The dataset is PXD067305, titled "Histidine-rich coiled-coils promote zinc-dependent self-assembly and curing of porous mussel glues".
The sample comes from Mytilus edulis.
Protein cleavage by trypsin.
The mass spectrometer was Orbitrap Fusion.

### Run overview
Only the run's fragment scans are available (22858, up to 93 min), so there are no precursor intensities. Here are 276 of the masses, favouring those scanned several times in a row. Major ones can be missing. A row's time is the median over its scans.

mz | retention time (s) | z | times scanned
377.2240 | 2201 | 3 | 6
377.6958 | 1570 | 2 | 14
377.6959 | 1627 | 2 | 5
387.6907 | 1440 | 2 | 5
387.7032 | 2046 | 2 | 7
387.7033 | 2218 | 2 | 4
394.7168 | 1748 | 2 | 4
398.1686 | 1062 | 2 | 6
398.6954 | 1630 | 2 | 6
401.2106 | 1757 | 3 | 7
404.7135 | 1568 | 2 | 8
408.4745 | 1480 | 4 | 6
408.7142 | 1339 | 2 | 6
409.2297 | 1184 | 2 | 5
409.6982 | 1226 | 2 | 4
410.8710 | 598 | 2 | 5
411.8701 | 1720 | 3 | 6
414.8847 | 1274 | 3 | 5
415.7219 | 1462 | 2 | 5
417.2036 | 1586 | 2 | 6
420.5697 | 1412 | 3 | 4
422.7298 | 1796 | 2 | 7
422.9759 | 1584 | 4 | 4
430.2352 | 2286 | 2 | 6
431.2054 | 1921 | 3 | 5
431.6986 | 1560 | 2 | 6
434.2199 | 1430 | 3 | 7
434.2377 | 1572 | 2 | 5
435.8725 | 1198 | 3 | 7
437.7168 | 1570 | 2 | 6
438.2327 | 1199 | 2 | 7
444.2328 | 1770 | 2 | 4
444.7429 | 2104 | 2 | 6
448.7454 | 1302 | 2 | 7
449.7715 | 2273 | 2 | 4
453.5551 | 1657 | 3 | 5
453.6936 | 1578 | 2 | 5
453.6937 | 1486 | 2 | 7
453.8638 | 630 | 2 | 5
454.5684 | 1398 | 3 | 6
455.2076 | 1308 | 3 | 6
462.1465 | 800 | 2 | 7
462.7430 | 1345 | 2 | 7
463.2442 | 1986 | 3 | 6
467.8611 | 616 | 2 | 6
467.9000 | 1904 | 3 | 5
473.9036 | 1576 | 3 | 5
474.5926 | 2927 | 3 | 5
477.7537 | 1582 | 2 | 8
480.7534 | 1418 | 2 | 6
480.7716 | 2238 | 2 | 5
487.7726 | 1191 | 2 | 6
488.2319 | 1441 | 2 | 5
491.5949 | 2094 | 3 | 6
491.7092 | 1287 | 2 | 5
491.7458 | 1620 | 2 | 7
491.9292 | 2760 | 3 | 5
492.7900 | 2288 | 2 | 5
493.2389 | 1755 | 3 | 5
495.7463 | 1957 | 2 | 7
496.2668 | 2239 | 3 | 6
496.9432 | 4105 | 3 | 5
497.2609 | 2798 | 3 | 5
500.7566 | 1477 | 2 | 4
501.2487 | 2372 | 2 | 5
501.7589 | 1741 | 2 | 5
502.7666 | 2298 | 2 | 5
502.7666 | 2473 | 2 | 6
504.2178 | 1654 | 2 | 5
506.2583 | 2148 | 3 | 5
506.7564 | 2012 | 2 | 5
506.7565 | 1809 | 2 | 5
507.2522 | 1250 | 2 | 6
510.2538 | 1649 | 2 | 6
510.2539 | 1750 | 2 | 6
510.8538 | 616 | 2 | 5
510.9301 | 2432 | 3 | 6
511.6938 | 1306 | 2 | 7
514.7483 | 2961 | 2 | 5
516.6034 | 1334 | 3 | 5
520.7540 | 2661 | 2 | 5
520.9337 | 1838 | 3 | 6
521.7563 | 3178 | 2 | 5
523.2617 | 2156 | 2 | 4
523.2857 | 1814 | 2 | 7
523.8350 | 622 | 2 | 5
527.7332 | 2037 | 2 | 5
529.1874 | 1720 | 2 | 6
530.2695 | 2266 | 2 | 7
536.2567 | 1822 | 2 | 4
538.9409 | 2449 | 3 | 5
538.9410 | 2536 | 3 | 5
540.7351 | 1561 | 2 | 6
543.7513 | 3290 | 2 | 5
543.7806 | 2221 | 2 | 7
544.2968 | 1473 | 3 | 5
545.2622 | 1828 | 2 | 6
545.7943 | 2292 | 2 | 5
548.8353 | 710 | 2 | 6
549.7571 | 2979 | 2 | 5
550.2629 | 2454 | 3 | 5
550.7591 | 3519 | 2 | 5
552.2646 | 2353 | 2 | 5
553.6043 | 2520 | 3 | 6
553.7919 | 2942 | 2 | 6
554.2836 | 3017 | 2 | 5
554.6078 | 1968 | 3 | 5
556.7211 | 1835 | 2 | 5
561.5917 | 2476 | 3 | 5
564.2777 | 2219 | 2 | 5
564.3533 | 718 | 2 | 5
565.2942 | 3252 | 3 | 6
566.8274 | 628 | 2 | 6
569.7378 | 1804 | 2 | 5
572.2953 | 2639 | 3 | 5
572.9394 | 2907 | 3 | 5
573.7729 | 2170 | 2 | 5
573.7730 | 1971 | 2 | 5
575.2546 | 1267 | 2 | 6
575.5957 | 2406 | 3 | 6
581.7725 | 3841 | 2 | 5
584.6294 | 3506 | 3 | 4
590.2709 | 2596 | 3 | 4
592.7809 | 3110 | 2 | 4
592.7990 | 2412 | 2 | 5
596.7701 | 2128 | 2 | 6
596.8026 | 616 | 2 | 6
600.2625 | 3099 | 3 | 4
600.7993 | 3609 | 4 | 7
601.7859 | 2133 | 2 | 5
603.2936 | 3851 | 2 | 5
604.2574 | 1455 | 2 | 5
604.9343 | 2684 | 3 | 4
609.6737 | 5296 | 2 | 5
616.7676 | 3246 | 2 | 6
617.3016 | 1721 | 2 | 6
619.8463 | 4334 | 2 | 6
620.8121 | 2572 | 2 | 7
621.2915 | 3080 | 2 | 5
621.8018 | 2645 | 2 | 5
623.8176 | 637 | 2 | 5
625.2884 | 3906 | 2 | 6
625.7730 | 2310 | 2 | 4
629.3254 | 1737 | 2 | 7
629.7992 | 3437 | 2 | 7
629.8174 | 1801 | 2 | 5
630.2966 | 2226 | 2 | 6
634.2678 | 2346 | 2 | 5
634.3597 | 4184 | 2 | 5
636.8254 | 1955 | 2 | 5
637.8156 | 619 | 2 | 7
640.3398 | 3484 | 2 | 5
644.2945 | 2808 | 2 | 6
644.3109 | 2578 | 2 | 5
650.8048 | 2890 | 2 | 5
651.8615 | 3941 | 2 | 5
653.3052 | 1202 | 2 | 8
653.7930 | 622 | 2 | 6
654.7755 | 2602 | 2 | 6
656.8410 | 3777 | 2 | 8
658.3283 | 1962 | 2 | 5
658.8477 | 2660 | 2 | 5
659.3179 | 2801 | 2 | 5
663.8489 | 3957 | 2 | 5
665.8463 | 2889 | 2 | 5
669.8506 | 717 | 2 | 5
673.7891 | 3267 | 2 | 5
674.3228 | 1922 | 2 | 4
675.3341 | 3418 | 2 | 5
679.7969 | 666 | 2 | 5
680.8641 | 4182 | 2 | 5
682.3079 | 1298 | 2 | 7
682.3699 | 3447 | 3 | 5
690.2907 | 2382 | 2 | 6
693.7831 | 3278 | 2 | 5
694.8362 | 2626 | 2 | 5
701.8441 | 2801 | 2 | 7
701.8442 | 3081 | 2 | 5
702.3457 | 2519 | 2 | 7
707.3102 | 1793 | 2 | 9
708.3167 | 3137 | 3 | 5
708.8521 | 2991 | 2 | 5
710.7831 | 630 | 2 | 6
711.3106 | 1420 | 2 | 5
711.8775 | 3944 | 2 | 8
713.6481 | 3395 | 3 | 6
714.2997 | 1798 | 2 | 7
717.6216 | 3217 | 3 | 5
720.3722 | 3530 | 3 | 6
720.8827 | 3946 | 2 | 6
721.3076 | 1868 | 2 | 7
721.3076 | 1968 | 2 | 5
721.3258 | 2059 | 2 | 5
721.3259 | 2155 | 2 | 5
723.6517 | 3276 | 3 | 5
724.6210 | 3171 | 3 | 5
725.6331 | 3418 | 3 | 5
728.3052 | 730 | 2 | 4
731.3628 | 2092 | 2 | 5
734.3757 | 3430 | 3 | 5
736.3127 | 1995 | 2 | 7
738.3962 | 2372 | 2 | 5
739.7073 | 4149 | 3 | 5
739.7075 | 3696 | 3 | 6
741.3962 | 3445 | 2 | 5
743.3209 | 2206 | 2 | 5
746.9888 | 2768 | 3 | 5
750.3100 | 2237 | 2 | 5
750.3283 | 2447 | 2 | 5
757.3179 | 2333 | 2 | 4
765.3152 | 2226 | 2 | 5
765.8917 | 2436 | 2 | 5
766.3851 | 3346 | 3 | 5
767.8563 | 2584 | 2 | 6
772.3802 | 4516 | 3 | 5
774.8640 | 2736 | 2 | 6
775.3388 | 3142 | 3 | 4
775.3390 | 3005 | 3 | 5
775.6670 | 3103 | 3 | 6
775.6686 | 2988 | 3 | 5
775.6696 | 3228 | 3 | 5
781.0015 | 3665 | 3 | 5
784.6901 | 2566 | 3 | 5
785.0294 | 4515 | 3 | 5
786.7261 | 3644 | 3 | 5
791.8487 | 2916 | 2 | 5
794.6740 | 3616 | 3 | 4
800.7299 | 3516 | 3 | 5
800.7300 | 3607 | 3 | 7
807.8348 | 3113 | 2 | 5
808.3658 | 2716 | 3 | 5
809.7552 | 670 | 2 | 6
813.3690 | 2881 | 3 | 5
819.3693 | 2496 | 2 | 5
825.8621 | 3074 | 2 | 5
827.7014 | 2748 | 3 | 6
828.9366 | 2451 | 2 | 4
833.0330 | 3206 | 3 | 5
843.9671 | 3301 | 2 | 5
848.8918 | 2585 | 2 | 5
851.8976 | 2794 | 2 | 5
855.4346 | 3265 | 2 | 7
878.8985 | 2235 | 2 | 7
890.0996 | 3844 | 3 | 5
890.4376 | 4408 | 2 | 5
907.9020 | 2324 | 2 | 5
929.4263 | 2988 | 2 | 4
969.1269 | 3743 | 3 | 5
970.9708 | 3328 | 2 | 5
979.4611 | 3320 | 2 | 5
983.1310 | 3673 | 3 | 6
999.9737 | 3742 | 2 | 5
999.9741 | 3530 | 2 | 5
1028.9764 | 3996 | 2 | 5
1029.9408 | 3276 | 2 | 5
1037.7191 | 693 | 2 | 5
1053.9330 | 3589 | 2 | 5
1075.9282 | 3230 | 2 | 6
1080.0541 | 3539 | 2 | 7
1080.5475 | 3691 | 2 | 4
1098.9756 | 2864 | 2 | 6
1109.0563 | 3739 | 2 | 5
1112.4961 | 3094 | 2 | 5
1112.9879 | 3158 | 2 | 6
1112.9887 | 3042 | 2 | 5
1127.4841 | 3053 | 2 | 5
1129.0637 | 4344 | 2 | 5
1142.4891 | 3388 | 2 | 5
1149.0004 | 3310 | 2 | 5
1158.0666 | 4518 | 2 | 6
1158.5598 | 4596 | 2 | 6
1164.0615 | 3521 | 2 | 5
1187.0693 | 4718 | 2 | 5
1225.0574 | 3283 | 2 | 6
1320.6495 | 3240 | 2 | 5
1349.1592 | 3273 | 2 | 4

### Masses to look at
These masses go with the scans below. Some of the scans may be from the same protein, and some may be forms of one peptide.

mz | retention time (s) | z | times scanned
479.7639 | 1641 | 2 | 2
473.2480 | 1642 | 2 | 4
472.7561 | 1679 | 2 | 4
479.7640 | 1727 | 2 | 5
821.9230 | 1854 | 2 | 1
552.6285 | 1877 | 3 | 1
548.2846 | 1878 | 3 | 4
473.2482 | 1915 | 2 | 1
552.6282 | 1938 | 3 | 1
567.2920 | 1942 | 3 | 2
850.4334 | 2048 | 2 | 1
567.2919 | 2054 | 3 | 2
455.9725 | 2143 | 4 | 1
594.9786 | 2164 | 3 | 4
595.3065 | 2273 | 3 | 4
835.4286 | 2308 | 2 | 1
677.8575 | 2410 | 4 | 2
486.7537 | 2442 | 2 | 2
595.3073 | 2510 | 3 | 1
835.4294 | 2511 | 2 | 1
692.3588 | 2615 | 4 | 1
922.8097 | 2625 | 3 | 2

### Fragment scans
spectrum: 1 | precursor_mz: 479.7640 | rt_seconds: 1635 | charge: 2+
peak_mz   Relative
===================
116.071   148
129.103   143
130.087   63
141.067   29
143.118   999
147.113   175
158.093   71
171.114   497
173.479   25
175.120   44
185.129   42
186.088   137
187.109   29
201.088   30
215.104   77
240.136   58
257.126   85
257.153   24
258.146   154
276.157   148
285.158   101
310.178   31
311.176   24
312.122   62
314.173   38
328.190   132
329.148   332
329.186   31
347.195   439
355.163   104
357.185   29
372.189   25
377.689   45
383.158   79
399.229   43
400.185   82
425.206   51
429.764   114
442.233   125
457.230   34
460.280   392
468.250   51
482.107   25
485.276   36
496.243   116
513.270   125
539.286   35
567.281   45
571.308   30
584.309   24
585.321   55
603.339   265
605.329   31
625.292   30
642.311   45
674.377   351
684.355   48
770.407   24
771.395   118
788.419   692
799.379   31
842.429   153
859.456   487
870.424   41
Peak assignments: 147.113 [y1]; 276.157 [y2]; 347.195 [y3]; 460.280 [y4]; 603.339 [y5]; 674.377 [y6]; 788.419 [y7]; 859.456 [y8]; 171.114 [b2]; 285.158 [b3]; 129.103 [y1-H2O]; 130.087 [y1-NH3]; 258.146 [y2-H2O]; 329.186 [y3-H2O]; 770.407 [y7-H2O]; 771.395 [y7-NH3]; 842.429 [y8-NH3]; 143.118 [a2]; 158.093 [int. AN-CO]; 185.129 [int. LA]; 186.088 [int. AN]; 187.109 [int. AE[Methyl]-CO]; 201.088 [int. AE]; 215.104 [int. AE[Methyl]]; 257.126 [int. ANA]; 257.153 [int. E[Methyl]L]; 310.178 [int. AE[Methyl]L-H2O]; 314.173 [int. LAE]; 328.190 [int. AE[Methyl]L]; 329.148 [int. NAE[Methyl]]; 399.229 [int. AE[Methyl]LA]; 400.185 [int. ANAE[Methyl]]; 442.233 [int. NAE[Methyl]L]; 457.230 [int. E[Methyl]LAE]
Candidate: VANAE[Methyl]LAEK
How sure: fairly high
Protein: Paramyosin (MEDL_24660, A0A8S3RM96)

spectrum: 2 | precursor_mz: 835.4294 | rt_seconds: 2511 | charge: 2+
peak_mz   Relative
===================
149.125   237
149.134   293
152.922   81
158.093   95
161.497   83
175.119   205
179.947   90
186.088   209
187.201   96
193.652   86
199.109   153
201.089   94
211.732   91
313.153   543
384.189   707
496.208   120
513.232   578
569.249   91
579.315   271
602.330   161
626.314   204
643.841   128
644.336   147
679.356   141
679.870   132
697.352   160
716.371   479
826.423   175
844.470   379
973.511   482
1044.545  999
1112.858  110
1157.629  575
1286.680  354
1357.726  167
Peak assignments: 175.119 [y1]; 602.330 [y5]; 716.371 [y6]; 844.470 [y7]; 973.511 [y8]; 1044.545 [y9]; 1157.629 [y10]; 579.315 [y10^2]; 1286.680 [y11]; 643.841 [y11^2]; 1357.726 [y12]; 679.356 [y12^2]; 199.109 [b2]; 313.153 [b3]; 384.189 [b4]; 513.232 [b5]; 626.314 [b6]; 697.352 [b7]; 158.093 [y1-NH3]; 496.208 [b5-NH3]; 826.423 [parent-H2O^2]; 186.088 [int. AN]; 201.089 [int. AE]
Candidate: [Formyl]-VANAELAEKNANLER
How sure: fairly high
Protein: Paramyosin (MEDL_24660, A0A8S3RM96)

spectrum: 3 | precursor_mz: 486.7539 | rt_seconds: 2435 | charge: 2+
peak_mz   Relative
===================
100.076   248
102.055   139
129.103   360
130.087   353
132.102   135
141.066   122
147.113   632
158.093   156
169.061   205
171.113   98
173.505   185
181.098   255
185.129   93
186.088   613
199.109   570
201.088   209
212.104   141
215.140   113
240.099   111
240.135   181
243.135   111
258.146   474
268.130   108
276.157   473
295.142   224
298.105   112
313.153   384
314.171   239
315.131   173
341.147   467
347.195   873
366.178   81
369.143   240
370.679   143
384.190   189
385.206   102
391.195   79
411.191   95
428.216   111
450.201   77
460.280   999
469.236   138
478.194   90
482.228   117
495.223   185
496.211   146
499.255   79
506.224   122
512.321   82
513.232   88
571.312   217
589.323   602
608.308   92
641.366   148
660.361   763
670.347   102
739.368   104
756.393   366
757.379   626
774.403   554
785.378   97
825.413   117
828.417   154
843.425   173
Relative to scan 2, the neutral mass is about 697.35 Da lighter. Recurring here: that scan's b2, b3, b4 and b5. Shifted by that mass: that scan's y7 to 147.113 (y1 here), y8 to 276.157 (y2 here), y9 to 347.195 (y3 here), y10 to 460.280 (y4 here), y11 to 589.323 (y5 here).
Peak assignments: 147.113 [y1]; 276.157 [y2]; 347.195 [y3]; 460.280 [y4]; 589.323 [y5]; 660.361 [y6]; 774.403 [y7]; 199.109 [b2]; 313.153 [b3]; 384.190 [b4]; 513.232 [b5]; 129.103 [y1-H2O]; 130.087 [y1-NH3]; 258.146 [y2-H2O]; 571.312 [y5-H2O]; 756.393 [y7-H2O]; 757.379 [y7-NH3]; 828.417 [y8-NH3]; 181.098 [b2-H2O]; 295.142 [b3-H2O]; 366.178 [b4-H2O]; 495.223 [b5-H2O]; 496.211 [b5-NH3]; 608.308 [b6-H2O]; 100.076 [a1]; 171.113 [a2]; 158.093 [int. AN-CO]; 185.129 [int. LA]; 186.088 [int. AN]; 201.088 [int. AE]; 215.140 [int. EL-CO]; 243.135 [int. EL]; 314.171 [int. AEL]; 315.131 [int. NAE]; 428.216 [int. NAEL]; 102.055 [imm(E)]
Candidate: [Formyl]-VANAELAEK
How sure: fairly high
Protein: Paramyosin (MEDL_24660, A0A8S3RM96)

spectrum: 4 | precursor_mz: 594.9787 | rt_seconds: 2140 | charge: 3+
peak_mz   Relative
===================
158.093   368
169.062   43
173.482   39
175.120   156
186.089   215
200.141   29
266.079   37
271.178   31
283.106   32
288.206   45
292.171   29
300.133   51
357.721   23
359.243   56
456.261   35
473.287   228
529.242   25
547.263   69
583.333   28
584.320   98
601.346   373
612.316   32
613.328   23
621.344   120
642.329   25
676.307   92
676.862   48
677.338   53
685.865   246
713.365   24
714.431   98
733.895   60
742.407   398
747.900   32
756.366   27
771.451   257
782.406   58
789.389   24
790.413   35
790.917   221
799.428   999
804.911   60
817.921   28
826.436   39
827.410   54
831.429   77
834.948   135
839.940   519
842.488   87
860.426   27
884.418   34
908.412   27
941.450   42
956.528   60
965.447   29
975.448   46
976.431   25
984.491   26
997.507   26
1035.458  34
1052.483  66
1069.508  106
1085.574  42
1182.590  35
Peak assignments: 175.120 [y1]; 288.206 [y2]; 359.243 [y3]; 473.287 [y4]; 601.346 [y5]; 714.431 [y6]; 357.721 [y6^2]; 771.451 [y7]; 842.488 [y8]; 956.528 [y9]; 1085.574 [y10]; 621.344 [y11^2]; 685.865 [y12^2]; 742.407 [y13^2]; 799.428 [y14^2]; 834.948 [y15^2]; 186.089 [b2]; 300.133 [b3]; 827.410 [b7]; 941.450 [b8]; 1069.508 [b10]; 1182.590 [b11]; 804.911 [b15^2]; 271.178 [y2-NH3]; 456.261 [y4-NH3]; 584.320 [y5-NH3]; 676.862 [y12-H2O^2]; 733.895 [y13-NH3^2]; 790.917 [y14-NH3^2]; 826.436 [y15-NH3^2]; 169.062 [b2-NH3]; 283.106 [b3-NH3]; 1052.483 [b10-NH3]; 158.093 [a2]; 529.242 [int. EREN]
Candidate: NANLERENAGLQNALR
How sure: high
Protein: Paramyosin (MEDL_24660, A0A8S3RM96)

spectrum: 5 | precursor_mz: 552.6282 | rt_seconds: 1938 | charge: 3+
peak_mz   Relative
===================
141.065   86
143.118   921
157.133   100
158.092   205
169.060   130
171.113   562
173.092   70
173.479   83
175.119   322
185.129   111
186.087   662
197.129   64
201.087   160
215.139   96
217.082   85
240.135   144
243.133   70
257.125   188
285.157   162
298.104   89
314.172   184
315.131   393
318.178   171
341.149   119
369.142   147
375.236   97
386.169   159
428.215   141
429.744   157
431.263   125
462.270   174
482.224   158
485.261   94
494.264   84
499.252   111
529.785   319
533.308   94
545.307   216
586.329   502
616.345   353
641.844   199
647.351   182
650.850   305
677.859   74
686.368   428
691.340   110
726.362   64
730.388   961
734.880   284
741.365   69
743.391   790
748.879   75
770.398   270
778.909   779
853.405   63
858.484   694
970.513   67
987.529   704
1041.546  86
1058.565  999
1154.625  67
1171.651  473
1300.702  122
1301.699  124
Against scan 1, the neutral mass is about 697.35 Da heavier. The peaks in common include that scan's b2 and b3. Moved by the same mass: scan 1's y5 to 1300.702 (y11 here).
Peak assignments: 175.119 [y1]; 318.178 [y2]; 431.263 [y3]; 545.307 [y4]; 616.345 [y5]; 730.388 [y6]; 858.484 [y7]; 429.744 [y7^2]; 987.529 [y8]; 494.264 [y8^2]; 1058.565 [y9]; 529.785 [y9^2]; 1171.651 [y10]; 586.329 [y10^2]; 1300.702 [y11]; 650.850 [y11^2]; 686.368 [y12^2]; 743.391 [y13^2]; 778.909 [y14^2]; 171.113 [b2]; 285.157 [b3]; 158.092 [y1-NH3]; 485.261 [y8-H2O^2]; 1041.546 [y9-NH3]; 1154.625 [y10-NH3]; 641.844 [y11-H2O^2]; 677.859 [y12-NH3^2]; 734.880 [y13-NH3^2]; 770.398 [y14-NH3^2]; 143.118 [a2]; 157.133 [int. LA-CO]; 173.092 [int. AE-CO]; 185.129 [int. LA]; 186.087 [int. AN]; 201.087 [int. AE]; 215.139 [int. EL-CO]; 243.133 [int. EL]; 257.125 [int. ANA]; 314.172 [int. AEL]; 315.131 [int. NAE]; 386.169 [int. ANAE]; 428.215 [int. NAEL]; 1301.699 [y11 isotope]
Candidate: VANAELAEKNANLE[Methyl]R
How sure: fairly high
Protein: Paramyosin (MEDL_24660, A0A8S3RM96)

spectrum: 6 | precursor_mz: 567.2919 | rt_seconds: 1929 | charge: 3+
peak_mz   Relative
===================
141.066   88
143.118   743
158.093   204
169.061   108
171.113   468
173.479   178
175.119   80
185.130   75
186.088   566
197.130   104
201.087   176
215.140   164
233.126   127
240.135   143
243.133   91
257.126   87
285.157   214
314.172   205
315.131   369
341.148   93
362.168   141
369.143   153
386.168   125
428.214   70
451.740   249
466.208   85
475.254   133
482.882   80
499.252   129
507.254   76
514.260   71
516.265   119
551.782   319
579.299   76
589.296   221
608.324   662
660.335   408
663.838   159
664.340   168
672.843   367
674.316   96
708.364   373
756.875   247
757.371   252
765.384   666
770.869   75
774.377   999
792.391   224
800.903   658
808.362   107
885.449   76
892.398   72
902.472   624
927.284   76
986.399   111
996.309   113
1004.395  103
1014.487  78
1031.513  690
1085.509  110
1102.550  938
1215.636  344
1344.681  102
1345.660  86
Peak assignments: none made
Candidate: unidentified

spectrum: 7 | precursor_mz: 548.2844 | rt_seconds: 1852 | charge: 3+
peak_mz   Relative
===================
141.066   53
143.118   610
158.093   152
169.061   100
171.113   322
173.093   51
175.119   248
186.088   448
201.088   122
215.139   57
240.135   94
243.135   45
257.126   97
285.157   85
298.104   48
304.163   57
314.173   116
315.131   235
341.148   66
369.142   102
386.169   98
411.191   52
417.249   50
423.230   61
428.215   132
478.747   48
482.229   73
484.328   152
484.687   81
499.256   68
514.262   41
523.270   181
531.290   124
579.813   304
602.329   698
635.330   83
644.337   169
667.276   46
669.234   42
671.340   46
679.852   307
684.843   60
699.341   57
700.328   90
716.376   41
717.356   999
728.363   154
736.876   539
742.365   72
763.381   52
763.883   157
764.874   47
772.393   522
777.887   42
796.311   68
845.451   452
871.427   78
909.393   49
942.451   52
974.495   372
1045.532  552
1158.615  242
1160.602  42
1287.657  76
Compared with scan 5, the neutral mass is about 13.03 Da lighter. Shared peaks include that scan's b2, b3 and y1. Shifted by that mass, divided by the ion's charge: that scan's y6 to 717.356, y7 to 845.451, y7^2 to 423.230, y8 to 974.495, y9 to 1045.532.
Peak assignments: 175.119 [y1]; 304.163 [y2]; 417.249 [y3]; 531.290 [y4]; 602.329 [y5]; 717.356 [y6]; 845.451 [y7]; 423.230 [y7^2]; 974.495 [y8]; 1045.532 [y9]; 523.270 [y9^2]; 1158.615 [y10]; 579.813 [y10^2]; 1287.657 [y11]; 644.337 [y11^2]; 679.852 [y12^2]; 736.876 [y13^2]; 772.393 [y14^2]; 171.113 [b2]; 285.157 [b3]; 158.093 [y1-NH3]; 514.262 [y4-NH3]; 699.341 [y6-H2O]; 700.328 [y6-NH3]; 478.747 [y8-H2O^2]; 635.330 [y11-H2O^2]; 671.340 [y12-NH3^2]; 728.363 [y13-NH3^2]; 763.381 [y14-H2O^2]; 763.883 [y14-NH3^2]; 143.118 [a2]; 173.093 [int. AE-CO]; 186.088 [int. AN]; 201.088 [int. AE]; 215.139 [int. EL-CO]; 243.135 [int. EL]; 257.126 [int. ANA]; 314.173 [int. AEL]; 315.131 [int. NAE]; 386.169 [int. ANAE]; 428.215 [int. NAEL]
Candidate: VANAELAEKN[Deamidated]ANLER
How sure: high
Protein: Paramyosin (MEDL_24660, A0A8S3RM96)

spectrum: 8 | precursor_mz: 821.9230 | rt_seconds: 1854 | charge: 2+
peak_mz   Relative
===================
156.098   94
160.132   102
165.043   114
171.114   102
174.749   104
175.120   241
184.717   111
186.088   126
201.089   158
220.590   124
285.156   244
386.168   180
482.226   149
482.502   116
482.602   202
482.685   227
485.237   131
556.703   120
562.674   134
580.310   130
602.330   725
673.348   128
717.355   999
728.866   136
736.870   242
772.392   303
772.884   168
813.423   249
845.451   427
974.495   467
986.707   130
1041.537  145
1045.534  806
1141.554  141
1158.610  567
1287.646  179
The same neutral mass as scan 7, at another charge and at about the same time. Recurring here: that scan's y6, y7, y8, y9, y10, y11, y13^2 and y14^2.
Peak assignments: 175.120 [y1]; 602.330 [y5]; 717.355 [y6]; 845.451 [y7]; 974.495 [y8]; 1045.534 [y9]; 1158.610 [y10]; 1287.646 [y11]; 736.870 [y13^2]; 772.392 [y14^2]; 171.114 [b2]; 285.156 [b3]; 485.237 [b5]; 1041.537 [b10]; 580.310 [b6-H2O]; 813.423 [parent-NH3^2]; 186.088 [int. AN]; 201.089 [int. AE]; 386.168 [int. ANAE]
Candidate: VANAELAEKN[Deamidated]ANLER
How sure: high
Protein: Paramyosin (MEDL_24660, A0A8S3RM96)

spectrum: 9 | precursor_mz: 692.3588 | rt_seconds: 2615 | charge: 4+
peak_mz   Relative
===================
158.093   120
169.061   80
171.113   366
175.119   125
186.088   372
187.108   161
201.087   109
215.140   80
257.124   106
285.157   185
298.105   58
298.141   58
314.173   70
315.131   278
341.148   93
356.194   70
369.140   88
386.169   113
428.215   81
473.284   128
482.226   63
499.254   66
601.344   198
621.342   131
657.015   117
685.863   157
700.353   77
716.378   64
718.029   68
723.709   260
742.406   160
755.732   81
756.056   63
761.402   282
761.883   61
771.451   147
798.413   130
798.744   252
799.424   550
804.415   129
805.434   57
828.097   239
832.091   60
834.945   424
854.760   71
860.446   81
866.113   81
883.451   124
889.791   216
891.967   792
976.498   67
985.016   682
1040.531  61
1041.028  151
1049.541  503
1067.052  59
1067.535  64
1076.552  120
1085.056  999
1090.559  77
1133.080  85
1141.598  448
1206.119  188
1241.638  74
Compared with scan 4, the neutral mass is about 983.49 Da heavier. The peaks in common include that scan's y4, y5, y7, y11^2, y12^2, y13^2, y14^2 and y15^2.
Peak assignments: 175.119 [y1]; 473.284 [y4]; 601.344 [y5]; 771.451 [y7]; 621.342 [y11^2]; 685.863 [y12^2]; 742.406 [y13^2]; 799.424 [y14^2]; 834.945 [y15^2]; 891.967 [y16^2]; 985.016 [y17^2]; 657.015 [y17^3]; 1049.541 [y18^2]; 1085.056 [y19^2]; 723.709 [y19^3]; 1141.598 [y20^2]; 761.402 [y20^3]; 1206.119 [y21^2]; 804.415 [y21^3]; 1241.638 [y22^2]; 828.097 [y22^3]; 866.113 [y23^3]; 889.791 [y24^3]; 171.113 [b2]; 285.157 [b3]; 356.194 [b4]; 158.093 [y1-NH3]; 883.451 [y16-NH3^2]; 976.498 [y17-NH3^2]; 1040.531 [y18-H2O^2]; 1041.028 [y18-NH3^2]; 1076.552 [y19-NH3^2]; 1133.080 [y20-NH3^2]; 186.088 [int. AN]; 201.087 [int. AE]; 257.124 [int. ANA]; 314.173 [int. AEL]; 315.131 [int. NAE]; 386.169 [int. ANAE]; 428.215 [int. NAEL]
Candidate: VANAELAEK[Carboxymethyl]NANLERENAGLQNALR
How sure: medium
Protein: Paramyosin (MEDL_24660, A0A8S3RM96), if the peptide is right

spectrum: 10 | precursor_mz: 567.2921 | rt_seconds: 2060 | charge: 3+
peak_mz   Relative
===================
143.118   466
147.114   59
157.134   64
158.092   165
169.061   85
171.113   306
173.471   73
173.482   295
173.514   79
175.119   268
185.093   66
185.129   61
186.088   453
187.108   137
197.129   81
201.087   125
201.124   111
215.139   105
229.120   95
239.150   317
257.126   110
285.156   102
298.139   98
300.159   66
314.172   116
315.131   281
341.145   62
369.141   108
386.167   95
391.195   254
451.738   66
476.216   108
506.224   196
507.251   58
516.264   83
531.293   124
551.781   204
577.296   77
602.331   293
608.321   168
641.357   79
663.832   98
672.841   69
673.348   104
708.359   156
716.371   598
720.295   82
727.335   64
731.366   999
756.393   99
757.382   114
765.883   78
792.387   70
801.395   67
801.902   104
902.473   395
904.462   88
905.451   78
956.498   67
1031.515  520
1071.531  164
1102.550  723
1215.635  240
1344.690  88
Relative to scan 2, the neutral mass is about 30.01 Da heavier. The peaks in common include scan 2's y1, y5 and y6.
Peak assignments: 175.119 [y1]; 531.293 [y4]; 602.331 [y5]; 716.371 [y6]; 902.473 [y7]; 451.738 [y7^2]; 1031.515 [y8]; 516.264 [y8^2]; 1102.550 [y9]; 551.781 [y9^2]; 1215.635 [y10]; 608.321 [y10^2]; 1344.690 [y11]; 672.841 [y11^2]; 708.359 [y12^2]; 171.113 [b2]; 285.156 [b3]; 158.092 [y1-NH3]; 507.251 [y8-H2O^2]; 663.832 [y11-H2O^2]; 792.387 [y14-NH3^2]; 143.118 [a2]; 157.134 [int. LA-CO]; 185.129 [int. LA]; 186.088 [int. AN]; 201.087 [int. AE]; 257.126 [int. ANA]; 314.172 [int. AEL]; 315.131 [int. NAE]; 386.167 [int. ANAE]; 673.348 [y11^2 isotope]
Candidate: VANAELAEK[Carboxymethyl]NANLER
How sure: medium
Protein: Paramyosin (MEDL_24660, A0A8S3RM96), if the peptide is right

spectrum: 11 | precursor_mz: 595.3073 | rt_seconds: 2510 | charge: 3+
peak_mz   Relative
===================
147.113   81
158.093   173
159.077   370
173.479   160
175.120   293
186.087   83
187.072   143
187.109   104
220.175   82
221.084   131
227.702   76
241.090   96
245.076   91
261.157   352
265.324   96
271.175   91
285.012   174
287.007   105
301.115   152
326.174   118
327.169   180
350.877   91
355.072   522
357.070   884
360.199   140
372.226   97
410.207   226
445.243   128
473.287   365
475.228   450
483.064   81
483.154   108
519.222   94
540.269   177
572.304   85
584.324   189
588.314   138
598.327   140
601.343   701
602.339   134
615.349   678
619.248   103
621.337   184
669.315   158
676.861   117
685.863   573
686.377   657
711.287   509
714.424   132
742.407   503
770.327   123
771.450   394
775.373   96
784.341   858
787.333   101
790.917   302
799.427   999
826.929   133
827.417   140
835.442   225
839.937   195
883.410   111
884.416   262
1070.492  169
Against scan 4, the neutral mass is about 0.99 Da heavier. Recurring here: that scan's y4, y5, y6, y7, y11^2, y12^2, y13^2 and y14^2. Shifted by that mass: scan 4's b2 to 187.072, b3 to 301.115, b10 to 1070.492.
Peak assignments: 175.120 [y1]; 473.287 [y4]; 601.343 [y5]; 714.424 [y6]; 771.450 [y7]; 621.337 [y11^2]; 685.863 [y12^2]; 742.407 [y13^2]; 799.427 [y14^2]; 187.072 [b2]; 301.115 [b3]; 1070.492 [b10]; 158.093 [y1-NH3]; 271.175 [y2-NH3]; 676.861 [y12-H2O^2]; 790.917 [y14-NH3^2]; 159.077 [a2]
Candidate: N[Deamidated]ANLERENAGLQNALR
How sure: fairly high
Protein: Paramyosin (MEDL_24660, A0A8S3RM96)

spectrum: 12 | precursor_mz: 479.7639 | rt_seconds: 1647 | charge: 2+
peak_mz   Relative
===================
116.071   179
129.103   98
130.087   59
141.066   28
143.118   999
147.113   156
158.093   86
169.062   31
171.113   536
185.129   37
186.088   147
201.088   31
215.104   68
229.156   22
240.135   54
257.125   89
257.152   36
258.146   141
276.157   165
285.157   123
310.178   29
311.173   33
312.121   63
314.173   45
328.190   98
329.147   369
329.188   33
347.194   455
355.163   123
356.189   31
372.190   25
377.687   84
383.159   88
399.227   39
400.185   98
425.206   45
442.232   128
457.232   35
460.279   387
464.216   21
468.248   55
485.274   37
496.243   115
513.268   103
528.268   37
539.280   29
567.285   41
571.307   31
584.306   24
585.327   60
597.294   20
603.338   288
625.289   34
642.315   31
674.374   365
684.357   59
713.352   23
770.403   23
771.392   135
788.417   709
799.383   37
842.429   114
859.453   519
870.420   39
The same precursor as scan 1 and at about the same time. The peaks in common include scan 1's y1, y2, y3, y4, y5, y6, y7 and y8.
Peak assignments: 147.113 [y1]; 276.157 [y2]; 347.194 [y3]; 460.279 [y4]; 603.338 [y5]; 674.374 [y6]; 788.417 [y7]; 859.453 [y8]; 171.113 [b2]; 285.157 [b3]; 129.103 [y1-H2O]; 130.087 [y1-NH3]; 258.146 [y2-H2O]; 585.327 [y5-H2O]; 770.403 [y7-H2O]; 771.392 [y7-NH3]; 842.429 [y8-NH3]; 143.118 [a2]; 158.093 [int. AN-CO]; 185.129 [int. LA]; 186.088 [int. AN]; 201.088 [int. AE]; 215.104 [int. AE[Methyl]]; 229.156 [int. E[Methyl]L-CO]; 257.125 [int. ANA]; 257.152 [int. E[Methyl]L]; 310.178 [int. AE[Methyl]L-H2O]; 314.173 [int. LAE]; 328.190 [int. AE[Methyl]L]; 329.147 [int. NAE[Methyl]]; 399.227 [int. AE[Methyl]LA]; 400.185 [int. ANAE[Methyl]]; 442.232 [int. NAE[Methyl]L]; 457.232 [int. E[Methyl]LAE]
Candidate: VANAE[Methyl]LAEK
How sure: fairly high
Protein: Paramyosin (MEDL_24660, A0A8S3RM96)

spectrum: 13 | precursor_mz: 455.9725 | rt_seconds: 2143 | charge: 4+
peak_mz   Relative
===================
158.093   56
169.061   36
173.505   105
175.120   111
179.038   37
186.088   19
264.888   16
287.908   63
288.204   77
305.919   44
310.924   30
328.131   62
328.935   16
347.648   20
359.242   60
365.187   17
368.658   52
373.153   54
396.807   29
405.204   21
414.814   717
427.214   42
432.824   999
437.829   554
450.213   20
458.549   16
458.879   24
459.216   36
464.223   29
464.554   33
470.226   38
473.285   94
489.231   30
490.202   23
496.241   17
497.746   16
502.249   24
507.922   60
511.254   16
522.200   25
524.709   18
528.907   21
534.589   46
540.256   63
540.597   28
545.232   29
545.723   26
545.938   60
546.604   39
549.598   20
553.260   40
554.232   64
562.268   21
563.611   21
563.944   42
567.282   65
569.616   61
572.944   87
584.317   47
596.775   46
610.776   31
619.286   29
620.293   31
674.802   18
Peak assignments: none made
Candidate: no confident match

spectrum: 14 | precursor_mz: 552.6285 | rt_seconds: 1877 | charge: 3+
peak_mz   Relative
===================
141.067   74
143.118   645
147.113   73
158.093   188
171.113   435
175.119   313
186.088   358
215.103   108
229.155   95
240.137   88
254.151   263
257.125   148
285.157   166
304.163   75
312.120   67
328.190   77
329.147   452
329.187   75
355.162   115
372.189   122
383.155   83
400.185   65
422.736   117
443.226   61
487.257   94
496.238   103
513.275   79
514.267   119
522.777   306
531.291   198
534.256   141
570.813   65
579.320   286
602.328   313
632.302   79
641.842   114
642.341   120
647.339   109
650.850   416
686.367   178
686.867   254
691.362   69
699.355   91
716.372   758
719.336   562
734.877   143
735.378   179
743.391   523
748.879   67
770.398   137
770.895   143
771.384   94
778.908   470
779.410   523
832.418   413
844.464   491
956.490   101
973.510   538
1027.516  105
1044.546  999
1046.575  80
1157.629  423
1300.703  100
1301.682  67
Same precursor as scan 5. A modification may sit on another residue here, which would move the fragments between the two sites. Recurring here: scan 5's b2, b3, y1, y11^2, y12^2, y13^2 and y14^2.
Peak assignments: 175.119 [y1]; 304.163 [y2]; 531.291 [y4]; 602.328 [y5]; 716.372 [y6]; 844.464 [y7]; 422.736 [y7^2]; 973.510 [y8]; 487.257 [y8^2]; 1044.546 [y9]; 522.777 [y9^2]; 1157.629 [y10]; 579.320 [y10^2]; 650.850 [y11^2]; 686.367 [y12^2]; 743.391 [y13^2]; 778.908 [y14^2]; 171.113 [b2]; 285.157 [b3]; 158.093 [y1-NH3]; 513.275 [y4-H2O]; 514.267 [y4-NH3]; 956.490 [y8-NH3]; 1027.516 [y9-NH3]; 641.842 [y11-H2O^2]; 642.341 [y11-NH3^2]; 734.877 [y13-NH3^2]; 770.398 [y14-NH3^2]; 143.118 [a2]; 186.088 [int. AN]; 215.103 [int. AE[Methyl]]; 257.125 [int. ANA]; 328.190 [int. AE[Methyl]L]; 329.147 [int. NAE[Methyl]]; 372.189 [int. EKN]; 400.185 [int. ANAE[Methyl]]; 443.226 [int. AEKN]; 686.867 [y12^2 isotope]; 735.378 [y13-NH3^2 isotope]; 770.895 [y14-NH3^2 isotope]; 779.410 [y14^2 isotope]
Candidate: VANAE[Methyl]LAEKNANLER
How sure: fairly high
Protein: Paramyosin (MEDL_24660, A0A8S3RM96)

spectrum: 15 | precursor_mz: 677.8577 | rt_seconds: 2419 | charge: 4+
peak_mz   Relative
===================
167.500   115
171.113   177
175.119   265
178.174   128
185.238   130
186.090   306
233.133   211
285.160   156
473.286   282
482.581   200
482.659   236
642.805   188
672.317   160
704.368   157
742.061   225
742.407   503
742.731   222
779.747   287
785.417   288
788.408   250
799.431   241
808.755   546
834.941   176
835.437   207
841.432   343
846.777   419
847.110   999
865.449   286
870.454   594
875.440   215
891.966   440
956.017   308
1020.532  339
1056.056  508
Against scan 4, the neutral mass is about 925.49 Da heavier. The peaks in common include that scan's y1, y4, y13^2, y14^2 and y15^2.
Peak assignments: 175.119 [y1]; 473.286 [y4]; 742.407 [y13^2]; 799.431 [y14^2]; 834.941 [y15^2]; 891.966 [y16^2]; 956.017 [y17^2]; 1020.532 [y18^2]; 1056.056 [y19^2]; 704.368 [y19^3]; 742.061 [y20^3]; 808.755 [y22^3]; 846.777 [y23^3]; 870.454 [y24^3]; 171.113 [b2]; 285.160 [b3]; 186.090 [int. AN]; 835.437 [y15^2 isotope]; 847.110 [y23^3 isotope]
Candidate: VANAELAEKNANLERENAGLQNALR
How sure: high
Protein: Paramyosin (MEDL_24660, A0A8S3RM96)

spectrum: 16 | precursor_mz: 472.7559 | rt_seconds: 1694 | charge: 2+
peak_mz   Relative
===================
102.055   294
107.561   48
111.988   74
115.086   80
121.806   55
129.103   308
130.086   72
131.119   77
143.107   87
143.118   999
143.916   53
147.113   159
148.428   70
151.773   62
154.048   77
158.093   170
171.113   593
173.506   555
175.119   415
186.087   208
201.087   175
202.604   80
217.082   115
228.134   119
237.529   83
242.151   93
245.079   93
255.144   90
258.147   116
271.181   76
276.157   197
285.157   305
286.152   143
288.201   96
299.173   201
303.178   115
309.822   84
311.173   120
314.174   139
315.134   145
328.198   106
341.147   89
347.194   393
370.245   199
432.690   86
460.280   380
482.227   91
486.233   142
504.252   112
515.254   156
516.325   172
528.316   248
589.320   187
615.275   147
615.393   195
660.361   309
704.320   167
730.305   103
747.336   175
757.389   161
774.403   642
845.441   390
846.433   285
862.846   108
Relative to scan 12, this peptide measures about 14.02 Da lighter. The peaks in common include that scan's b2, b3, y1, y2, y3 and y4. Moved by the same mass: that scan's y5 to 589.320, y6 to 660.361, y7 to 774.403, y8 to 845.441.
Peak assignments: 147.113 [y1]; 276.157 [y2]; 347.194 [y3]; 460.280 [y4]; 589.320 [y5]; 660.361 [y6]; 774.403 [y7]; 845.441 [y8]; 171.113 [b2]; 285.157 [b3]; 129.103 [y1-H2O]; 130.086 [y1-NH3]; 258.147 [y2-H2O]; 143.118 [a2]; 158.093 [int. AN-CO]; 186.087 [int. AN]; 201.087 [int. AE]; 314.174 [int. AEL]; 315.134 [int. NAE]; 102.055 [imm(E)]
Candidate: VANAELAEK
How sure: high
Protein: Paramyosin (MEDL_24660, A0A8S3RM96)

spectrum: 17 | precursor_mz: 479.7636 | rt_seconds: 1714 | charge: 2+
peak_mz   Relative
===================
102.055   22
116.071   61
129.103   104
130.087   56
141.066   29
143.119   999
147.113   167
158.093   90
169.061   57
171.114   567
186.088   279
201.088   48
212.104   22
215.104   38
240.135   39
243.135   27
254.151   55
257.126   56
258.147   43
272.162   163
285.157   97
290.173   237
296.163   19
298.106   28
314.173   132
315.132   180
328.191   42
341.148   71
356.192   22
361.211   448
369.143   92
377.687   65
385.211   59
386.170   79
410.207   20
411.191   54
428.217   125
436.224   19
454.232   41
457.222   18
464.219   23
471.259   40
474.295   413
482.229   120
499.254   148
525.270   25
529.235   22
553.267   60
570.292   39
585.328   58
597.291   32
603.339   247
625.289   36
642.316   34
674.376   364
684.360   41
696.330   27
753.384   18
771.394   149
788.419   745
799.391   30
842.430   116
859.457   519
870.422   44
The same precursor as scan 12. A modification may sit on another residue here, which would move the fragments between the two sites. Shared peaks include scan 12's b2, b3, y1, y5, y6, y7 and y8.
Peak assignments: 147.113 [y1]; 290.173 [y2]; 361.211 [y3]; 474.295 [y4]; 603.339 [y5]; 674.376 [y6]; 788.419 [y7]; 859.457 [y8]; 171.114 [b2]; 285.157 [b3]; 356.192 [b4]; 129.103 [y1-H2O]; 130.087 [y1-NH3]; 272.162 [y2-H2O]; 585.328 [y5-H2O]; 771.394 [y7-NH3]; 842.430 [y8-NH3]; 143.119 [a2]; 158.093 [int. AN-CO]; 186.088 [int. AN]; 201.088 [int. AE]; 215.104 [int. AE[Methyl]]; 243.135 [int. EL]; 257.126 [int. ANA]; 296.163 [int. AEL-H2O]; 314.173 [int. AEL]; 315.132 [int. NAE]; 328.191 [int. LAE[Methyl]]; 385.211 [int. AELA]; 386.170 [int. ANAE]; 428.217 [int. NAEL]; 102.055 [imm(E)]
Candidate: VANAELAE[Methyl]K
How sure: fairly high
Protein: Paramyosin (MEDL_24660, A0A8S3RM96)

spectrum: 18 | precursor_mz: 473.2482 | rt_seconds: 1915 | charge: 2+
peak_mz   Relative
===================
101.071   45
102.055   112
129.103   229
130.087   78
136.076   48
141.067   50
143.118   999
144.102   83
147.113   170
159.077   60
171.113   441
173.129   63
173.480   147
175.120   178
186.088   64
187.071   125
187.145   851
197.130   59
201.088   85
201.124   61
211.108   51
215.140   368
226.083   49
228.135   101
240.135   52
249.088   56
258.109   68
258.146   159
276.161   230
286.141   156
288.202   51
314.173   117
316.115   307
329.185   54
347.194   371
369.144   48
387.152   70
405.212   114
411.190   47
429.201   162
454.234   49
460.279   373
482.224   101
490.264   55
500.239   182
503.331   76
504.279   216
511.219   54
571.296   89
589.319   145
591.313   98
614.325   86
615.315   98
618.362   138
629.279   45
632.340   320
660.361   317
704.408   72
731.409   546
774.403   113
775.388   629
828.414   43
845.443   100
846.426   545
Relative to scan 16, this peptide measures about 0.98 Da heavier. The peaks in common include scan 16's b2, y1, y3, y4, y5 and y6. Moved by the same mass: scan 16's b3 to 286.141, y7 to 775.388, y8 to 846.426.
Peak assignments: 147.113 [y1]; 347.194 [y3]; 460.279 [y4]; 589.319 [y5]; 660.361 [y6]; 775.388 [y7]; 846.426 [y8]; 171.113 [b2]; 286.141 [b3]; 129.103 [y1-H2O]; 130.087 [y1-NH3]; 329.185 [y3-H2O]; 828.414 [y8-H2O]; 143.118 [a2]; 258.146 [a3]; 159.077 [int. AN[Deamidated]-CO]; 187.071 [int. AN[Deamidated]]; 201.088 [int. AE]; 258.109 [int. AN[Deamidated]A]; 314.173 [int. AEL]; 316.115 [int. N[Deamidated]AE]; 387.152 [int. AN[Deamidated]AE]; 429.201 [int. N[Deamidated]AEL]; 102.055 [imm(E)]
Candidate: VAN[Deamidated]AELAEK
How sure: high
Protein: Paramyosin (MEDL_24660, A0A8S3RM96)

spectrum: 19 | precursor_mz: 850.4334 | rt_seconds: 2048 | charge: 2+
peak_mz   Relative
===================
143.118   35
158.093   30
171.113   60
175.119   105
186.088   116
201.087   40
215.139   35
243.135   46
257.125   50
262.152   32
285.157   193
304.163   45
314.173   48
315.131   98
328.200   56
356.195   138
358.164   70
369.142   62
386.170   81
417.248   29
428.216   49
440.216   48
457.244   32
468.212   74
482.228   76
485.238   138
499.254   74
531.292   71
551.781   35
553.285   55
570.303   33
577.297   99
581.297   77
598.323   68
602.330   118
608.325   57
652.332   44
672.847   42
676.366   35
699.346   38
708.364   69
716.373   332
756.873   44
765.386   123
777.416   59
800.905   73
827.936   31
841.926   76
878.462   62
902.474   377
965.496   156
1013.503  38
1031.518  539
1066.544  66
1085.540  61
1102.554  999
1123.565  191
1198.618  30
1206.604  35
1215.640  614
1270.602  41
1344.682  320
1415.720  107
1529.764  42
Compared with scan 2, the neutral mass is about 30.01 Da heavier. Shared peaks include that scan's y1, y5 and y6.
Peak assignments: 175.119 [y1]; 304.163 [y2]; 417.248 [y3]; 531.292 [y4]; 602.330 [y5]; 716.373 [y6]; 902.474 [y7]; 1031.518 [y8]; 1102.554 [y9]; 551.781 [y9^2]; 1215.640 [y10]; 608.325 [y10^2]; 1344.682 [y11]; 672.847 [y11^2]; 1415.720 [y12]; 708.364 [y12^2]; 1529.764 [y13]; 765.386 [y13^2]; 800.905 [y14^2]; 171.113 [b2]; 285.157 [b3]; 356.195 [b4]; 485.238 [b5]; 598.323 [b6]; 158.093 [y1-NH3]; 699.346 [y6-NH3]; 1013.503 [y8-H2O]; 1198.618 [y10-NH3]; 756.873 [y13-NH3^2]; 468.212 [b5-NH3]; 581.297 [b6-NH3]; 652.332 [b7-NH3]; 143.118 [a2]; 328.200 [a4]; 457.244 [a5]; 841.926 [parent-NH3^2]; 186.088 [int. AN]; 201.087 [int. AE]; 215.139 [int. EL-CO]; 243.135 [int. EL]; 257.125 [int. ANA]; 314.173 [int. AEL]; 315.131 [int. NAE]; 386.170 [int. ANAE]; 428.216 [int. NAEL]
Candidate: VANAELAEK[Carboxymethyl]NANLER
How sure: medium
Protein: Paramyosin (MEDL_24660, A0A8S3RM96), if the peptide is right

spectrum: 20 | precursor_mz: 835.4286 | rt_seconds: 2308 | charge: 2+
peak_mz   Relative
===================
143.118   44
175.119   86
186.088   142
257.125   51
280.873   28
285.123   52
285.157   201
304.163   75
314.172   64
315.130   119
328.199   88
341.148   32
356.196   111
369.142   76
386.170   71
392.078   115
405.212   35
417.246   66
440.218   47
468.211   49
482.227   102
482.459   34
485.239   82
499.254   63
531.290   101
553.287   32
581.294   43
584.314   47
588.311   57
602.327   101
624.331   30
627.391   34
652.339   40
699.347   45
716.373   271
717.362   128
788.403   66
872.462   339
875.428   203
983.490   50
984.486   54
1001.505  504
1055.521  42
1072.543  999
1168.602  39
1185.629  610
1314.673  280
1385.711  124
The same precursor as scan 2, but 3 min earlier. A modification may sit on another residue here, which would move the fragments between the two sites. Shared peaks include that scan's y1, y5 and y6.
Peak assignments: 175.119 [y1]; 304.163 [y2]; 417.246 [y3]; 531.290 [y4]; 602.327 [y5]; 716.373 [y6]; 872.462 [y7]; 1001.505 [y8]; 1072.543 [y9]; 1185.629 [y10]; 1314.673 [y11]; 1385.711 [y12]; 285.157 [b3]; 356.196 [b4]; 485.239 [b5]; 584.314 [y5-H2O]; 699.347 [y6-NH3]; 983.490 [y8-H2O]; 984.486 [y8-NH3]; 1055.521 [y9-NH3]; 1168.602 [y10-NH3]; 468.211 [b5-NH3]; 581.294 [b6-NH3]; 652.339 [b7-NH3]; 143.118 [a2]; 328.199 [a4]; 186.088 [int. AN]; 257.125 [int. ANA]; 314.172 [int. AEL]; 315.130 [int. NAE]; 386.170 [int. ANAE]
Candidate: VANAELAEK[Formyl]NANLER
How sure: fairly high
Protein: Paramyosin (MEDL_24660, A0A8S3RM96)

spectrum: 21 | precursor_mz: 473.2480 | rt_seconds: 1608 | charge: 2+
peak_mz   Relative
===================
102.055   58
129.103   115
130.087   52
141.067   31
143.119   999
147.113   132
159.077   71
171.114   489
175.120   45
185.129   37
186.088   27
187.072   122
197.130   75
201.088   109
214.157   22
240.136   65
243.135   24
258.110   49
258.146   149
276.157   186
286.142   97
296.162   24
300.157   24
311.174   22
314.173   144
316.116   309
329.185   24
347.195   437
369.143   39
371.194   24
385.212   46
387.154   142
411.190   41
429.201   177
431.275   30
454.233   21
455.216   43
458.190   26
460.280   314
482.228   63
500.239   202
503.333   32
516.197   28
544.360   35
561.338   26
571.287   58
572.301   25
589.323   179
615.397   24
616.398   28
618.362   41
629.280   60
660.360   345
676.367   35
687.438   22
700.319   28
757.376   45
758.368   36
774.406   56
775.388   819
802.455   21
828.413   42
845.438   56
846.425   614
The same precursor as scan 18, but 5 min earlier. Recurring here: scan 18's b3, y1, y3, y4, y5, y6, y7 and y8.
Peak assignments: 147.113 [y1]; 276.157 [y2]; 347.195 [y3]; 460.280 [y4]; 589.323 [y5]; 660.360 [y6]; 775.388 [y7]; 846.425 [y8]; 171.114 [b2]; 286.142 [b3]; 129.103 [y1-H2O]; 130.087 [y1-NH3]; 329.185 [y3-H2O]; 572.301 [y5-NH3]; 757.376 [y7-H2O]; 758.368 [y7-NH3]; 828.413 [y8-H2O]; 143.119 [a2]; 258.146 [a3]; 159.077 [int. AN[Deamidated]-CO]; 185.129 [int. LA]; 187.072 [int. AN[Deamidated]]; 201.088 [int. AE]; 243.135 [int. EL]; 258.110 [int. AN[Deamidated]A]; 296.162 [int. AEL-H2O]; 314.173 [int. AEL]; 316.116 [int. N[Deamidated]AE]; 385.212 [int. AELA]; 387.154 [int. AN[Deamidated]AE]; 429.201 [int. N[Deamidated]AEL]; 102.055 [imm(E)]
Candidate: VAN[Deamidated]AELAEK
How sure: high
Protein: Paramyosin (MEDL_24660, A0A8S3RM96)

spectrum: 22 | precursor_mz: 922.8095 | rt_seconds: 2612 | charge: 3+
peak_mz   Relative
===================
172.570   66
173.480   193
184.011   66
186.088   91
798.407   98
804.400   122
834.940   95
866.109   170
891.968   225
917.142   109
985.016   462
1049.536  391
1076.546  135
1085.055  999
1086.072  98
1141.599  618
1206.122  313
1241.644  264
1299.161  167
Peak assignments: 834.940 [y15^2]; 891.968 [y16^2]; 985.016 [y17^2]; 1049.536 [y18^2]; 1085.055 [y19^2]; 1141.599 [y20^2]; 1206.122 [y21^2]; 1241.644 [y22^2]; 866.109 [y23^3]; 798.407 [b8]; 1076.546 [y19-NH3^2]; 917.142 [parent-NH3^3]; 186.088 [int. AN]
Candidate: VANAELAEK[Carboxymethyl]NANLERENAGLQNALR
How sure: low
Protein: Paramyosin (MEDL_24660, A0A8S3RM96), if the peptide is right

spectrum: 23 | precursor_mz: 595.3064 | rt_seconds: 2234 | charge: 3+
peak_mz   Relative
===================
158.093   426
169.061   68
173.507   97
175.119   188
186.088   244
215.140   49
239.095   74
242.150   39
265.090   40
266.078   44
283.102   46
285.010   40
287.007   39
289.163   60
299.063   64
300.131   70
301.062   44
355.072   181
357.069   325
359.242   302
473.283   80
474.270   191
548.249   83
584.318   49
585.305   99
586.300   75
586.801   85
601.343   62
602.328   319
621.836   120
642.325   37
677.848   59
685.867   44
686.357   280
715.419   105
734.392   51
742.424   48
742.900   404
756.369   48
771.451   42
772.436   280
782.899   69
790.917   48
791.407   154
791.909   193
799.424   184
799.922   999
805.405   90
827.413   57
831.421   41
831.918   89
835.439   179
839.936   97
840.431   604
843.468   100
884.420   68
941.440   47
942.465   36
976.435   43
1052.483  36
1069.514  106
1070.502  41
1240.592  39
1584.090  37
Relative to scan 4, the neutral mass is about 0.98 Da heavier. Shared peaks include scan 4's b2, b3, b7, b8, b10, y1 and y3. Moved by the same mass, divided by the ion's charge: that scan's b15^2 to 805.405, y4 to 474.270, y5 to 602.328, y6 to 715.419, y7 to 772.436.
Peak assignments: 175.119 [y1]; 359.242 [y3]; 474.270 [y4]; 602.328 [y5]; 715.419 [y6]; 772.436 [y7]; 843.468 [y8]; 621.836 [y11^2]; 686.357 [y12^2]; 742.900 [y13^2]; 799.922 [y14^2]; 835.439 [y15^2]; 186.088 [b2]; 300.131 [b3]; 827.413 [b7]; 941.440 [b8]; 1069.514 [b10]; 805.405 [b15^2]; 585.305 [y5-NH3]; 677.848 [y12-NH3^2]; 734.392 [y13-NH3^2]; 790.917 [y14-H2O^2]; 791.407 [y14-NH3^2]; 169.061 [b2-NH3]; 283.102 [b3-NH3]; 1052.483 [b10-NH3]; 158.093 [a2]; 242.150 [int. LQ]; 791.909 [y14-NH3^2 isotope]
Candidate: NANLERENAGLQN[Deamidated]ALR
How sure: fairly high
Other contenders: NANLERENAGLQ[Deamidated]NALR (very low)
Protein: Paramyosin (MEDL_24660, A0A8S3RM96)

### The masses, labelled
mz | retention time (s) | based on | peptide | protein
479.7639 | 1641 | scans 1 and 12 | VANAE[Methyl]LAEK | Paramyosin (A0A8S3RM96)
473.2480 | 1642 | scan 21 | VAN[Deamidated]AELAEK | Paramyosin (A0A8S3RM96)
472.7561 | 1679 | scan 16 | VANAELAEK | Paramyosin (A0A8S3RM96)
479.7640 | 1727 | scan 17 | VANAELAE[Methyl]K | Paramyosin (A0A8S3RM96)
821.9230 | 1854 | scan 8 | VANAELAEKN[Deamidated]ANLER | Paramyosin (A0A8S3RM96)
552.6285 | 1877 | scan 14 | VANAE[Methyl]LAEKNANLER | Paramyosin (A0A8S3RM96)
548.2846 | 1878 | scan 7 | VANAELAEKN[Deamidated]ANLER | Paramyosin (A0A8S3RM96)
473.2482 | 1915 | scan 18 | VAN[Deamidated]AELAEK | Paramyosin (A0A8S3RM96)
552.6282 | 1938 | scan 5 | VANAELAEKNANLE[Methyl]R | Paramyosin (A0A8S3RM96)
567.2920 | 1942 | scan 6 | not assigned | -
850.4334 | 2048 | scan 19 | VANAELAEK[Carboxymethyl]NANLER (uncertain) | Paramyosin (A0A8S3RM96), if the peptide is right
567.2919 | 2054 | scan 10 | VANAELAEK[Carboxymethyl]NANLER (uncertain) | Paramyosin (A0A8S3RM96), if the peptide is right
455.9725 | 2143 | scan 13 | not assigned | -
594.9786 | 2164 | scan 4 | NANLERENAGLQNALR | Paramyosin (A0A8S3RM96)
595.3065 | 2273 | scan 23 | NANLERENAGLQN[Deamidated]ALR (site uncertain) | Paramyosin (A0A8S3RM96)
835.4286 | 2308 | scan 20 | VANAELAEK[Formyl]NANLER | Paramyosin (A0A8S3RM96)
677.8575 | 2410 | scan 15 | VANAELAEKNANLERENAGLQNALR | Paramyosin (A0A8S3RM96)
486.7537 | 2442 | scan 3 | [Formyl]-VANAELAEK | Paramyosin (A0A8S3RM96)
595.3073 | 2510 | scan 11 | N[Deamidated]ANLERENAGLQNALR | Paramyosin (A0A8S3RM96)
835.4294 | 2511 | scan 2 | [Formyl]-VANAELAEKNANLER | Paramyosin (A0A8S3RM96)
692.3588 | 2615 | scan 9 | VANAELAEK[Carboxymethyl]NANLERENAGLQNALR (uncertain) | Paramyosin (A0A8S3RM96), if the peptide is right
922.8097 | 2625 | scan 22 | VANAELAEK[Carboxymethyl]NANLERENAGLQNALR (only a guess) | Paramyosin (A0A8S3RM96), if the peptide is right

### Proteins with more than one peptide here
- Scans 1, 2, 3, 4, 5, 7, 8, 11, 12, 14, 15, 16, 17, 18, 20, 21 and 23: 4 peptides of Paramyosin (MEDL_24660, A0A8S3RM96). These scans cover residues 412-436 of its 869 residues. Scans 9, 10, 19 and 22 may belong here too.